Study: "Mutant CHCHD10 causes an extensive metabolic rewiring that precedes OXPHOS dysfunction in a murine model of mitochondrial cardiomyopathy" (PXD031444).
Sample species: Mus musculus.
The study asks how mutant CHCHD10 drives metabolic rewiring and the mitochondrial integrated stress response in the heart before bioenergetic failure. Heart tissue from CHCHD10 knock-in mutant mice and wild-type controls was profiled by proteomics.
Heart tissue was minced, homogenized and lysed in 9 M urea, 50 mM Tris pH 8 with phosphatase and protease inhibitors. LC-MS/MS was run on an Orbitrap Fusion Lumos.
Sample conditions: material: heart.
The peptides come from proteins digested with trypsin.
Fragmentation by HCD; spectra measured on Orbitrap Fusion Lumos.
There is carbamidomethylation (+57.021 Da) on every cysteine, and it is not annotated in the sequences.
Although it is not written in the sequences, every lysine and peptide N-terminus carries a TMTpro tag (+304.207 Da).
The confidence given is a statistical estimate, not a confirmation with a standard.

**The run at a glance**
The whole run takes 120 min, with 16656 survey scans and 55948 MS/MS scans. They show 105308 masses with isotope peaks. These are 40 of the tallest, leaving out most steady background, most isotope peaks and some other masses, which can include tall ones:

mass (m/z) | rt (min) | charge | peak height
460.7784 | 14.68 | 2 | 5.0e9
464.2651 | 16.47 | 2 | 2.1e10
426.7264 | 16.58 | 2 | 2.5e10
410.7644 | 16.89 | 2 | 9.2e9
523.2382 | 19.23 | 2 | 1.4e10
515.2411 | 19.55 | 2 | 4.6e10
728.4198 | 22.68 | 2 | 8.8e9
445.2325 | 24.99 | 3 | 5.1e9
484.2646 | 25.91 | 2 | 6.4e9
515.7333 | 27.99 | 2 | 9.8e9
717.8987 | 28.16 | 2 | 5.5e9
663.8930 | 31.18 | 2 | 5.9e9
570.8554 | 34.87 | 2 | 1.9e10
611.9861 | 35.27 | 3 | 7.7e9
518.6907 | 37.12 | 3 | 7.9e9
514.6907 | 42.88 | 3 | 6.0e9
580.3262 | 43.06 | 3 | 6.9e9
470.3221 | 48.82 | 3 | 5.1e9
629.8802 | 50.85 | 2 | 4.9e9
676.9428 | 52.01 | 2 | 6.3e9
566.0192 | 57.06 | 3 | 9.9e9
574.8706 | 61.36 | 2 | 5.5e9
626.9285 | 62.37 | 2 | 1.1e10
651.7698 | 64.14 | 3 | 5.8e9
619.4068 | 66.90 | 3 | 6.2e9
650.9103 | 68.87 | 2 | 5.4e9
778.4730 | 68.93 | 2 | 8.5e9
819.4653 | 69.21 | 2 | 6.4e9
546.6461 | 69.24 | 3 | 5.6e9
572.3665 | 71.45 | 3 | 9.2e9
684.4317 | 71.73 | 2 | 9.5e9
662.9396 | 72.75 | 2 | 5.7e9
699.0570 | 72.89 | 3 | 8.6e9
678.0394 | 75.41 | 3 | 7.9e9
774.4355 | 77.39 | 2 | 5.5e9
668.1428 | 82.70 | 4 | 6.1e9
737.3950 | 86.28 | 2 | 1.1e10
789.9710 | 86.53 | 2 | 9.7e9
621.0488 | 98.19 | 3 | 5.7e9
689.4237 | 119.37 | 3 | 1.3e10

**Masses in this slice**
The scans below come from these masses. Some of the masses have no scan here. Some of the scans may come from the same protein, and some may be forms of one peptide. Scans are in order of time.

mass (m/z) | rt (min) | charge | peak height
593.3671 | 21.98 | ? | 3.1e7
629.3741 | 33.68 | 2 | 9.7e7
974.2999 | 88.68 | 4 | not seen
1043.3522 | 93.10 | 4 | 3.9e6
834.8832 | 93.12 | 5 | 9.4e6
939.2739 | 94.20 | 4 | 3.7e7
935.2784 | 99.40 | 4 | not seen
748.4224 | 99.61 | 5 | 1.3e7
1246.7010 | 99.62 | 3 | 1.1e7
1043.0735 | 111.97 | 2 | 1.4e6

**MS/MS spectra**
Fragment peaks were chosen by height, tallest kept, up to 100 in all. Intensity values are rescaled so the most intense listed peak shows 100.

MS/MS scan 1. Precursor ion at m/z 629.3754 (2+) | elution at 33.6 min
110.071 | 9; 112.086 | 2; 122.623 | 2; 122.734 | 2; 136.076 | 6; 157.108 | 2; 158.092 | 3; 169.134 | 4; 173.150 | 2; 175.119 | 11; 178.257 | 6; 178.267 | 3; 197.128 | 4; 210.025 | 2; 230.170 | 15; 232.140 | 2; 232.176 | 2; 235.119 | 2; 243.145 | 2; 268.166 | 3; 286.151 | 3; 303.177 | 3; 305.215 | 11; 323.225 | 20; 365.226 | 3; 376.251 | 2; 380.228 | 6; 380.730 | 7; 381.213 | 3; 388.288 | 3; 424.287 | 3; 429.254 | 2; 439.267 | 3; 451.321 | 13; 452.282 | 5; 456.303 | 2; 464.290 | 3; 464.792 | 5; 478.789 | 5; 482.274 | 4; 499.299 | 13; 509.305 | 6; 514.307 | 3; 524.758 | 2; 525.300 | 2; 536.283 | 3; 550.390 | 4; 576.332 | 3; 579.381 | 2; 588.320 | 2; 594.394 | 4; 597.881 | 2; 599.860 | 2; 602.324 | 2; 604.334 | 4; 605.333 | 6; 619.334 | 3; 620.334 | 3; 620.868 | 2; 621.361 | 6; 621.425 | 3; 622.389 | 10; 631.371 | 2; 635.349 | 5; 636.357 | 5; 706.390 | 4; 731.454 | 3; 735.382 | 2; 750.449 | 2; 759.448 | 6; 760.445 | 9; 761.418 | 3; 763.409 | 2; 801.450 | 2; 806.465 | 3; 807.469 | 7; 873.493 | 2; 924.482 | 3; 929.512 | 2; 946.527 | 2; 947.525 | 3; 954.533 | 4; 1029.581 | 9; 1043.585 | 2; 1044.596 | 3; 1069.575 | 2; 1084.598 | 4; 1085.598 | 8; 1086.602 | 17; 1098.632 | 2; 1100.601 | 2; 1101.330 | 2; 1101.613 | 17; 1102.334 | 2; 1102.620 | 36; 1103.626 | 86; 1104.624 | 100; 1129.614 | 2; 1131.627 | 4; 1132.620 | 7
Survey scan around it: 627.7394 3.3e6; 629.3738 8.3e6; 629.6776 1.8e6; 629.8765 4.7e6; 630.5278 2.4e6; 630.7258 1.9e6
Peptide: FGIHPVAGR
Estimated probability: 99%
Ions assigned: 110.071 imm. H, 112.086 imm. R-NH3, 157.108 y1-H2O, 158.092 y1-NH3, 175.119 y1, 232.140 y2, 286.151 y3-NH3, 303.177 y3, 305.215 intact tag, 380.228 b4 2+, 424.287 a1, 452.282 b1, 482.274 y5-NH3, 499.299 y5, 509.305 b2, 594.394 a3, 619.334 y6-NH3, 622.389 b3, 636.357 y6, 731.454 a4, 759.448 b4, 806.465 y8

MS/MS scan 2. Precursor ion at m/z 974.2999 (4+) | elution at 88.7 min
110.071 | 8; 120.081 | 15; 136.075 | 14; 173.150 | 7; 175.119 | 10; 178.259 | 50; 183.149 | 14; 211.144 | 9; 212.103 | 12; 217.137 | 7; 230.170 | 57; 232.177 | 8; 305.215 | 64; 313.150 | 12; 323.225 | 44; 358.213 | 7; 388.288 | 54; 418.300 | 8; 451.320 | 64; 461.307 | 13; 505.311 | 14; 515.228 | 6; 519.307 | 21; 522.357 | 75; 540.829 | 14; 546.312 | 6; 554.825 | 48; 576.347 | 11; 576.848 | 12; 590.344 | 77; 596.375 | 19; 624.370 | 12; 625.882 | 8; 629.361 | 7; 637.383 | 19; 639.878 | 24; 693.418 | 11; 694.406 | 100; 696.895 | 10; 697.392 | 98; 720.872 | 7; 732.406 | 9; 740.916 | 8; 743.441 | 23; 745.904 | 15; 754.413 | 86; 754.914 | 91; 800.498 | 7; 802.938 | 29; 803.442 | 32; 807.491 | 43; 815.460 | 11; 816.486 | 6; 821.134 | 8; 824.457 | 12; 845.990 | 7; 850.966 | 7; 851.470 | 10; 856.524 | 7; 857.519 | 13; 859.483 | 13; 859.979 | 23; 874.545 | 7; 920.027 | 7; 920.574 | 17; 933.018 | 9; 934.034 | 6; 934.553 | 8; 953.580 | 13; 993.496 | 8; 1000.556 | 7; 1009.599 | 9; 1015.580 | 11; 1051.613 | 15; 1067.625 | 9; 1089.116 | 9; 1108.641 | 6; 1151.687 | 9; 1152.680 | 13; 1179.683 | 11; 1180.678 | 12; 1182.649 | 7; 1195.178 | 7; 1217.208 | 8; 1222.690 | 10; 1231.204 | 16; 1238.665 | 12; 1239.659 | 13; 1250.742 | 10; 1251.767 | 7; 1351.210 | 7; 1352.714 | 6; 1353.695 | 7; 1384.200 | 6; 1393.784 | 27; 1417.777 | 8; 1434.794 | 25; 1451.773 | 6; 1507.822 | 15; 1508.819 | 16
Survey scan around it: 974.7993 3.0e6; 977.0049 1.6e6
Peptide: RSLGVGYAAVDNPIFYKPNTAMLLGDAK
Estimated probability: 99%
Ions assigned: 120.081 imm. F, 136.075 imm. Y, 183.149 int. PI-CO, 211.144 int. PI, 212.103 int. NP, 305.215 intact tag, 313.150 int. PNT, 358.213 int. PIF, 451.320 y1, 515.228 int. PNTAM, 519.307 b7 2+, 522.357 y2, 546.312 b8-NH3 2+, 554.825 b8 2+, 590.344 b9 2+, 596.375 int. YK, 637.383 y3, 639.878 b10 2+, 694.406 y4, 697.392 b11 2+, 743.441 int. FYK, 745.904 b12-NH3 2+, 754.413 b12 2+, 754.914 b12 2+ isotope, 800.498 b5-NH3, 802.938 b13 2+, 803.442 b13 2+ isotope, 807.491 y5, 850.966 b14-NH3 2+, 851.470 b14-NH3 2+ isotope, 856.524 int. IFYK, 857.519 b6-NH3, 859.483 b14 2+, 859.979 b14 2+ isotope, 874.545 b6, 920.574 y6, 933.018 b15 2+, 953.580 int. PIFYK, 1015.580 y13 2+, 1051.613 y7, 1089.116 y14 2+, 1108.641 b8, 1151.687 a9, 1179.683 b9, 1180.678 b9 isotope, 1393.784 b11, 1417.777 y11-NH3, 1434.794 y11, 1507.822 b12, 1508.819 b12 isotope

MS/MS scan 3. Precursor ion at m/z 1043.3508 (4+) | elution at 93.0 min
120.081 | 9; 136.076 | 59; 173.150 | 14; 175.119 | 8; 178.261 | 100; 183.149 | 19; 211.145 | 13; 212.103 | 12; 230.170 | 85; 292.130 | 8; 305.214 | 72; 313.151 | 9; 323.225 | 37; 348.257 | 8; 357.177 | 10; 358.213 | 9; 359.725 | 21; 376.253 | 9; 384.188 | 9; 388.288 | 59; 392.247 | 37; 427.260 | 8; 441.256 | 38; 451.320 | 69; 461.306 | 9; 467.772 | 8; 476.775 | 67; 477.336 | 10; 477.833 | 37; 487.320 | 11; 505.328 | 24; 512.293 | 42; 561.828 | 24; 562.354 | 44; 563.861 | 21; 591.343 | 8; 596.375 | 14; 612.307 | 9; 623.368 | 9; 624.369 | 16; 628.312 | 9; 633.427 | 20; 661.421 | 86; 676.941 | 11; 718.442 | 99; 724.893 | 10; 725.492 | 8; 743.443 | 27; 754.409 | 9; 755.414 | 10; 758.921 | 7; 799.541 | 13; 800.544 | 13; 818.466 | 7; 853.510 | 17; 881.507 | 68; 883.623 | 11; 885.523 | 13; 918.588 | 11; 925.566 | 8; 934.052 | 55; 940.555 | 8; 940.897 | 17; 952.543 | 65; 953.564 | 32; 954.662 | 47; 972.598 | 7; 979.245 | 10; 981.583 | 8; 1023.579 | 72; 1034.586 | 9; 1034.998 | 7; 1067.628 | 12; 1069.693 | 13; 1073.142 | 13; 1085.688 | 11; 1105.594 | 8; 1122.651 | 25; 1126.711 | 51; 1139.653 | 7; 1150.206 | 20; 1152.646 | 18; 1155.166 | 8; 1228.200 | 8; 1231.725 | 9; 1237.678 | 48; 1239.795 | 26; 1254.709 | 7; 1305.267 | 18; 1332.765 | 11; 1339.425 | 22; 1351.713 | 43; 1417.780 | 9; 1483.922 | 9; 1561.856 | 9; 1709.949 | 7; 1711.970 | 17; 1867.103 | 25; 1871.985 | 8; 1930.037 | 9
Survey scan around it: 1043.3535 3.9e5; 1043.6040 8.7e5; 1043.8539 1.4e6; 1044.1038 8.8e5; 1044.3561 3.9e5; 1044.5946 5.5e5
Peptide: SLGVGYAAVDNPIFYKPNTAMLLGDAKK
Estimated probability: 99%
Ions assigned: 120.081 imm. F, 136.076 imm. Y, 183.149 int. PI-CO, 211.145 int. PI, 212.103 int. NP, 292.130 int. GYA, 305.214 intact tag, 313.151 int. PNT, 357.177 int. AAVD, 358.213 int. PIF, 384.188 int. PNTA, 392.247 b1, 451.320 y1, 477.336 a2, 477.833 y3 2+, 487.320 b2-H2O, 505.328 b2, 562.354 b3, 563.861 y5 2+, 596.375 int. YK, 628.312 int. PNTAML, 633.427 a4, 661.421 b4, 676.941 y7 2+, 718.442 b5, 743.443 int. FYK, 853.510 a6, 881.507 b6, 883.623 y2, 885.523 y11 2+, 934.052 y12 2+, 940.555 y17 3+, 940.897 y17 3+ isotope, 952.543 b7, 954.662 y3, 1023.579 b8, 1069.693 y4, 1122.651 b9, 1126.711 y5, 1150.206 y13 2+, 1152.646 b16 2+, 1231.725 y14 2+, 1237.678 b10, 1239.795 y6, 1305.267 y15 2+, 1351.713 b11, 1483.922 y8, 1561.856 b13, 1867.103 y12, 1871.985 b15

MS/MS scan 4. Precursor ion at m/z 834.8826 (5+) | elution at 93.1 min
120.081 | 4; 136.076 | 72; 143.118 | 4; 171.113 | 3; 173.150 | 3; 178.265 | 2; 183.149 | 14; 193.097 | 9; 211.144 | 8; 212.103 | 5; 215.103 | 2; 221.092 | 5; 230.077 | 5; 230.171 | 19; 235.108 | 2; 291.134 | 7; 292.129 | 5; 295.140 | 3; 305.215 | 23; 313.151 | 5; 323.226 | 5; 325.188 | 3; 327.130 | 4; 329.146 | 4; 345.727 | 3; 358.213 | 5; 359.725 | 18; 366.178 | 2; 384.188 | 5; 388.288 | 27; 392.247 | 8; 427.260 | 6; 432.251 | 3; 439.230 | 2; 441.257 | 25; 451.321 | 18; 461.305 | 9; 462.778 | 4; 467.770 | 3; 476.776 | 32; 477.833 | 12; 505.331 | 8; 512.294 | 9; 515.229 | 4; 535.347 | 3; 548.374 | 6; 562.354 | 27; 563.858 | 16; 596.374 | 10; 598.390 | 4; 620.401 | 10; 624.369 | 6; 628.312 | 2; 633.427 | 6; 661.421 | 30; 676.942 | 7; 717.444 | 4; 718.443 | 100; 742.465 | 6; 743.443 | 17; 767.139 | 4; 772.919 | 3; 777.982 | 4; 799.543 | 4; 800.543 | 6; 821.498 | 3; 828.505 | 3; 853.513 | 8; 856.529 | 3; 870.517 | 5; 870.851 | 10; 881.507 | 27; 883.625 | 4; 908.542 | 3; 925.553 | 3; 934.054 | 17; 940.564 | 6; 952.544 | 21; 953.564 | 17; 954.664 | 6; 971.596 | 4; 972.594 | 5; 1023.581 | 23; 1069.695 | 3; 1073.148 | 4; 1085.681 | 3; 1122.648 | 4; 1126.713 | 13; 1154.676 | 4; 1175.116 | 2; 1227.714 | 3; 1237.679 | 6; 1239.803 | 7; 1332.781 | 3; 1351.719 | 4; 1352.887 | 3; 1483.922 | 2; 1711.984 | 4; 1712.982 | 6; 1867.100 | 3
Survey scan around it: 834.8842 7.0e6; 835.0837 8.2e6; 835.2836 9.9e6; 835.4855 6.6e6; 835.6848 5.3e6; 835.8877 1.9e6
Same neutral mass as scan 3, in a different charge state and at about the same time. The peaks in common include that scan's y5, y5 2+, y6, y7 2+, y8, y12, y12 2+ and y17 3+.
Peptide: SLGVGYAAVDNPIFYKPNTAMLLGDAKK
Estimated probability: 99%
Ions assigned: 120.081 imm. F, 136.076 imm. Y, 143.118 int. LG-CO, 171.113 int. LG, 183.149 int. PI-CO, 193.097 int. GY-CO, 211.144 int. PI, 212.103 int. NP, 215.103 int. VD, 221.092 int. GY, 230.077 int. DN, 235.108 int. YA, 292.129 int. GYA, 295.140 int. PNT-H2O, 305.215 intact tag, 313.151 int. PNT, 325.188 int. NPI, 327.130 int. DNP, 329.146 int. VDN, 358.213 int. PIF, 384.188 int. PNTA, 392.247 b1, 451.321 y1, 477.833 y3 2+, 505.331 b2, 515.229 int. PNTAM, 535.347 y4 2+, 562.354 b3, 563.858 y5 2+, 596.374 int. YK, 620.401 y6 2+, 628.312 int. PNTAML, 633.427 a4, 661.421 b4, 676.942 y7 2+, 718.443 b5, 742.465 y8 2+, 743.443 int. FYK, 767.139 y13 3+, 777.982 y9 2+, 821.498 y14 3+, 828.505 y10 2+, 853.513 a6, 856.529 int. IFYK, 870.517 y15 3+, 870.851 y15 3+ isotope, 881.507 b6, 883.625 y2, 934.054 y12 2+, 940.564 y17 3+, 952.544 b7, 954.664 y3, 1023.581 b8, 1069.695 y4, 1122.648 b9, 1126.713 y5, 1237.679 b10, 1239.803 y6, 1351.719 b11, 1352.887 y7, 1483.922 y8, 1867.100 y12

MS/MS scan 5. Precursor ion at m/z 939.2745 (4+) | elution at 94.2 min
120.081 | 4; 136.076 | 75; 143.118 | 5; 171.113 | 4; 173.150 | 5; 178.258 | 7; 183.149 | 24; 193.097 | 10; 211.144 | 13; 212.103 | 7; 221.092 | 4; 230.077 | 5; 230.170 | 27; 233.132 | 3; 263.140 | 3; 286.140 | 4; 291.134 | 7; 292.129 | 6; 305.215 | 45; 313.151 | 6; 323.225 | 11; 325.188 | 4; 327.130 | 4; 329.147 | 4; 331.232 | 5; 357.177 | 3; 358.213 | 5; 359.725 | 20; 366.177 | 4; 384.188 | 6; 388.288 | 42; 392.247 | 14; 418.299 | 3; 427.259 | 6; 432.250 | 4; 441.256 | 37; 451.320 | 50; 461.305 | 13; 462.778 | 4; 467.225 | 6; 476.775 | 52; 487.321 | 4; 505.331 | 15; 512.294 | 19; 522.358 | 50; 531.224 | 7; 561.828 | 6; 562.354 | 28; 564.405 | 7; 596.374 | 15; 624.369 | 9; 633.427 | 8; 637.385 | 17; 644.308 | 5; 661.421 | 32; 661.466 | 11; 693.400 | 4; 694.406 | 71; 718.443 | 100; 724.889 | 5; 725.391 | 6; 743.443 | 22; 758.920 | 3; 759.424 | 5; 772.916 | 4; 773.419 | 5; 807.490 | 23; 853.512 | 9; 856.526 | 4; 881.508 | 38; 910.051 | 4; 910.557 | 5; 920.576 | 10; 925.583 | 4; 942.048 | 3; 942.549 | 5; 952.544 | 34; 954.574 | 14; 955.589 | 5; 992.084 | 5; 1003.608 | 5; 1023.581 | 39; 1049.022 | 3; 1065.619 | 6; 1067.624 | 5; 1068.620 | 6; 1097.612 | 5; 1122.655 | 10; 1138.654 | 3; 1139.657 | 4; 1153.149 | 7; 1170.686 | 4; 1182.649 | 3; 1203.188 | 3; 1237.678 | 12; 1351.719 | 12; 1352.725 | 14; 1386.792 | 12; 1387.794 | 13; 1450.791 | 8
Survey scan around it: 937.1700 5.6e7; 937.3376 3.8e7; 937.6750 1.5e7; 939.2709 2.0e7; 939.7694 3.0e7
Relative to scan 2, this peptide measures about 140.10 Da lighter. Shared peaks include scan 2's y1, y2, y3, y4, y5 and y6.
Peptide: SLGVGYAAVDNPIFYKPNTAM[Oxidation]LLGDAK
Estimated probability: 99%
Ions assigned: 120.081 imm. F, 136.076 imm. Y, 143.118 int. LG-CO, 171.113 int. LG, 183.149 int. PI-CO, 193.097 int. GY-CO, 211.144 int. PI, 212.103 int. NP, 221.092 int. GY, 230.077 int. DN, 286.140 int. AVD, 292.129 int. GYA, 305.215 intact tag, 313.151 int. PNT, 325.188 int. NPI, 327.130 int. DNP, 329.147 int. VDN, 357.177 int. AAVD, 358.213 int. PIF, 384.188 int. PNTA, 392.247 b1, 451.320 y1, 487.321 b2-H2O, 505.331 b2, 522.358 y2, 531.224 int. PNTAM[Oxidation], 562.354 b3, 596.374 int. YK, 633.427 a4, 637.385 y3, 644.308 int. PNTAM[Oxidation]L, 661.421 b4, 694.406 y4, 718.443 b5, 743.443 int. FYK, 807.490 y5, 853.512 a6, 856.526 int. IFYK, 881.508 b6, 910.051 y12-CH4SO 2+, 910.557 y12-CH4SO 2+ isotope, 920.576 y6, 942.048 y12 2+, 942.549 y12 2+ isotope, 952.544 b7, 1003.608 y7-CH4SO, 1023.581 b8, 1122.655 b9, 1138.654 y8, 1237.678 b10, 1351.719 b11, 1352.725 b11 isotope, 1386.792 y11-CH4SO, 1387.794 y11-CH4SO isotope, 1450.791 y11

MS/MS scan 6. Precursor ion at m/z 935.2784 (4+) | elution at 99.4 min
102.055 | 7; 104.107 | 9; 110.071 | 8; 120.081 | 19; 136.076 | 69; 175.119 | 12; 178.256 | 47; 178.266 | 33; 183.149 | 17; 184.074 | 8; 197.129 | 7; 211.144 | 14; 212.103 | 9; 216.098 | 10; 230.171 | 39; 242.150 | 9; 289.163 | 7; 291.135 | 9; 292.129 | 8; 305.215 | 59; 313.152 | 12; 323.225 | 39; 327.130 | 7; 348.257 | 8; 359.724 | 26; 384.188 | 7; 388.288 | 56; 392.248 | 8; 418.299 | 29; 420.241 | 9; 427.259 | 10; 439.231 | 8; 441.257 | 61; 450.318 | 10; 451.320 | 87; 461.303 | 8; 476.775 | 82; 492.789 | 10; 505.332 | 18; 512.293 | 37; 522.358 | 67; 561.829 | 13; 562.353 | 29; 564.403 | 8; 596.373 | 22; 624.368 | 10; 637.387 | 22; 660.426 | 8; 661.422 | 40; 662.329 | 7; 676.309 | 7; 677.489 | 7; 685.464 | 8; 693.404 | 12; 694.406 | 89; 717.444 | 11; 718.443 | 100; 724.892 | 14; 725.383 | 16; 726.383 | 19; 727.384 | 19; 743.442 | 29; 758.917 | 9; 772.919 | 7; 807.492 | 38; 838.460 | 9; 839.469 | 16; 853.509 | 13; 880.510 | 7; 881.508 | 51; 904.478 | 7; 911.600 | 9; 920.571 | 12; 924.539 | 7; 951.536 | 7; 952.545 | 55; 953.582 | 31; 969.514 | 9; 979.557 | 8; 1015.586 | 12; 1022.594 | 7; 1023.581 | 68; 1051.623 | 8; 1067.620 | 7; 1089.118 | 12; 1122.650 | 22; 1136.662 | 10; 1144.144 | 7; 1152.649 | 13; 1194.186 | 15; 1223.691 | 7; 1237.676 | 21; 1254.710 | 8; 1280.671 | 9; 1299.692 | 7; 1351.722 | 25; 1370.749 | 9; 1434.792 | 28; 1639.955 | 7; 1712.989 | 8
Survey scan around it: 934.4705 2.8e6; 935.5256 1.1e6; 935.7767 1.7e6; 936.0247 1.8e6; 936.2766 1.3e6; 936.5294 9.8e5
Relative to scan 5, this peptide measures about 15.98 Da lighter. Shared peaks include scan 5's b10, b11, y1, y2, y3, y4, y5 and y6. Moved by the same mass: scan 5's y11 to 1434.792.
Peptide: SLGVGYAAVDNPIFYKPNTAMLLGDAK
Estimated probability: 99%
Ions assigned: 120.081 imm. F, 136.076 imm. Y, 183.149 int. PI-CO, 211.144 int. PI, 212.103 int. NP, 216.098 int. NT, 242.150 int. AAV, 292.129 int. GYA, 305.215 intact tag, 313.152 int. PNT, 327.130 int. DNP, 384.188 int. PNTA, 392.248 b1, 451.320 y1, 505.332 b2, 522.358 y2, 561.829 y8 2+, 562.353 b3, 596.373 int. YK, 637.387 y3, 661.422 b4, 694.406 y4, 718.443 b5, 743.442 int. FYK, 807.492 y5, 853.509 a6, 881.508 b6, 920.571 y6, 952.545 b7, 953.582 int. PIFYK, 1015.586 y13 2+, 1023.581 b8, 1051.623 y7, 1089.118 y14 2+, 1122.650 b9, 1136.662 y15-H2O 2+, 1144.144 b16-NH3 2+, 1152.649 b16 2+, 1194.186 y16 2+, 1223.691 y9, 1237.676 b10, 1351.722 b11, 1434.792 y11

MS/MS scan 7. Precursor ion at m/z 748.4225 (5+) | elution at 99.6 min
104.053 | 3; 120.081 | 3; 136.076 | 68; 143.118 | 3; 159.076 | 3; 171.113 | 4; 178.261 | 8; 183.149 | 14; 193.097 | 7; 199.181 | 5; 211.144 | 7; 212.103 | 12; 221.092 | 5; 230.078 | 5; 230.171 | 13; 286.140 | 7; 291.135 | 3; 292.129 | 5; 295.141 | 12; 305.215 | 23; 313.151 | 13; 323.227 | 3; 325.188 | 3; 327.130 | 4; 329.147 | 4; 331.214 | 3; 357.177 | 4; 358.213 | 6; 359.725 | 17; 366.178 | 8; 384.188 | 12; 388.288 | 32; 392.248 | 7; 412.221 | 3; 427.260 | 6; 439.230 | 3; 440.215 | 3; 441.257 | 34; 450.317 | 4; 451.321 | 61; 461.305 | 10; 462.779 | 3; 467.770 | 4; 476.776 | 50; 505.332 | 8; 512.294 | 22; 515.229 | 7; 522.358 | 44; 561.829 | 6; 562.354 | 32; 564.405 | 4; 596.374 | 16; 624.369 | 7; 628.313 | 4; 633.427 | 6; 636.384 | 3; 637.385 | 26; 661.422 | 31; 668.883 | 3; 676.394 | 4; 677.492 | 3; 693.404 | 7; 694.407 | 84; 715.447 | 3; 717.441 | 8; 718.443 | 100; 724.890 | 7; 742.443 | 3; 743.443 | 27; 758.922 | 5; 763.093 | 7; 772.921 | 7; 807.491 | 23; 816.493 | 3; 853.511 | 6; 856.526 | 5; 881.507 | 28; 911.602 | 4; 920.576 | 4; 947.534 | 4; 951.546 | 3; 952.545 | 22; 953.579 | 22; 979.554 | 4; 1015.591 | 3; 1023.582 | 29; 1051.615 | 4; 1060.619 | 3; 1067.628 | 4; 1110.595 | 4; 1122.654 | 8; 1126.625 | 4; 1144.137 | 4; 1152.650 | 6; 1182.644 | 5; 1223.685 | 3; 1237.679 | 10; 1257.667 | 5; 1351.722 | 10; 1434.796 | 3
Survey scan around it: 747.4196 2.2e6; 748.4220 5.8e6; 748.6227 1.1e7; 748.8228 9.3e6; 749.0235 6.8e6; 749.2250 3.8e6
The same neutral mass as scan 6, at another charge and at about the same time. The peaks in common include scan 6's y3, y4, y5, y6, y7, y8 2+, y11 and y13 2+.
Peptide: SLGVGYAAVDNPIFYKPNTAMLLGDAK
Estimated probability: 99%
Ions assigned: 104.053 imm. M, 120.081 imm. F, 136.076 imm. Y, 143.118 int. LG-CO, 171.113 int. LG, 183.149 int. PI-CO, 193.097 int. GY-CO, 211.144 int. PI, 212.103 int. NP, 221.092 int. GY, 230.078 int. DN, 286.140 int. AVD, 292.129 int. GYA, 295.141 int. PNT-H2O, 305.215 intact tag, 313.151 int. PNT, 325.188 int. NPI, 327.130 int. DNP, 329.147 int. VDN, 357.177 int. AAVD, 358.213 int. PIF, 384.188 int. PNTA, 392.248 b1, 440.215 int. DNPI, 451.321 y1, 505.332 b2, 515.229 int. PNTAM, 522.358 y2, 561.829 y8 2+, 562.354 b3, 596.374 int. YK, 628.313 int. PNTAML, 633.427 a4, 637.385 y3, 661.422 b4, 676.394 y4-H2O, 694.407 y4, 718.443 b5, 743.443 int. FYK, 807.491 y5, 853.511 a6, 856.526 int. IFYK, 881.507 b6, 920.576 y6, 952.545 b7, 953.579 int. PIFYK, 1015.591 y13 2+, 1023.582 b8, 1051.615 y7, 1122.654 b9, 1144.137 b16-NH3 2+, 1152.650 b16 2+, 1237.679 b10, 1351.722 b11, 1434.796 y11

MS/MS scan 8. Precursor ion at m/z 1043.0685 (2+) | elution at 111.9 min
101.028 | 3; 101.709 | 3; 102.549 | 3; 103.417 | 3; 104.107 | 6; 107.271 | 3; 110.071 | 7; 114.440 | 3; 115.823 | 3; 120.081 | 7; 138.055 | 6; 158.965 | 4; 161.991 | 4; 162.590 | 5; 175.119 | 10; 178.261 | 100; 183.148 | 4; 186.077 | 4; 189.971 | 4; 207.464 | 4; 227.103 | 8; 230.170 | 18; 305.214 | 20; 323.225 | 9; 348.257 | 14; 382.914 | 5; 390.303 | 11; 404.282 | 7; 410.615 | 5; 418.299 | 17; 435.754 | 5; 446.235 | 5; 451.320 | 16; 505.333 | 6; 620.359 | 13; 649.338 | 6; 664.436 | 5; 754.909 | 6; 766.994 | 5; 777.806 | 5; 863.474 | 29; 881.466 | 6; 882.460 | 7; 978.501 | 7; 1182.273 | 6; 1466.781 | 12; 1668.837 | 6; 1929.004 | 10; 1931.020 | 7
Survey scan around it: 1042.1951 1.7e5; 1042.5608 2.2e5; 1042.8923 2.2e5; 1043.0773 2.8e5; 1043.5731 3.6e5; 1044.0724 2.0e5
Peptide: LSDFNIIDTLGVGGFGR
Estimated probability: 99%
Ions assigned: 120.081 imm. F, 175.119 y1, 305.214 intact tag, 390.303 a1, 418.299 b1, 505.333 b2, 620.359 b3, 649.338 y7, 863.474 y9, 881.466 b5, 978.501 y10

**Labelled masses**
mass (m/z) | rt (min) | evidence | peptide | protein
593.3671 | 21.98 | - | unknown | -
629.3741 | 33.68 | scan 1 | FGIHPVAGR | Nnt
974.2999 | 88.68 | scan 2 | RSLGVGYAAVDNPIFYKPNTAMLLGDAK | Nnt
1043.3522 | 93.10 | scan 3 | SLGVGYAAVDNPIFYKPNTAMLLGDAKK | Nnt
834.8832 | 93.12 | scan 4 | SLGVGYAAVDNPIFYKPNTAMLLGDAKK | Nnt
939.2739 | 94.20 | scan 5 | SLGVGYAAVDNPIFYKPNTAM[Oxidation]LLGDAK | Nnt
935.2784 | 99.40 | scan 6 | SLGVGYAAVDNPIFYKPNTAMLLGDAK | Nnt
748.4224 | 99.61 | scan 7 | SLGVGYAAVDNPIFYKPNTAMLLGDAK | Nnt
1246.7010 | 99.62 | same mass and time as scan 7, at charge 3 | SLGVGYAAVDNPIFYKPNTAMLLGDAK | Nnt
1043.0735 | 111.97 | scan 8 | LSDFNIIDTLGVGGFGR | Prkg1

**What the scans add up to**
- Scans 1, 2, 3, 4, 5, 6 and 7: 4 peptides of NAD(P) transhydrogenase, mitochondrial (Nnt, Q61941). These scans cover residues 960-968 and 1043-1071 of its 1086 residues.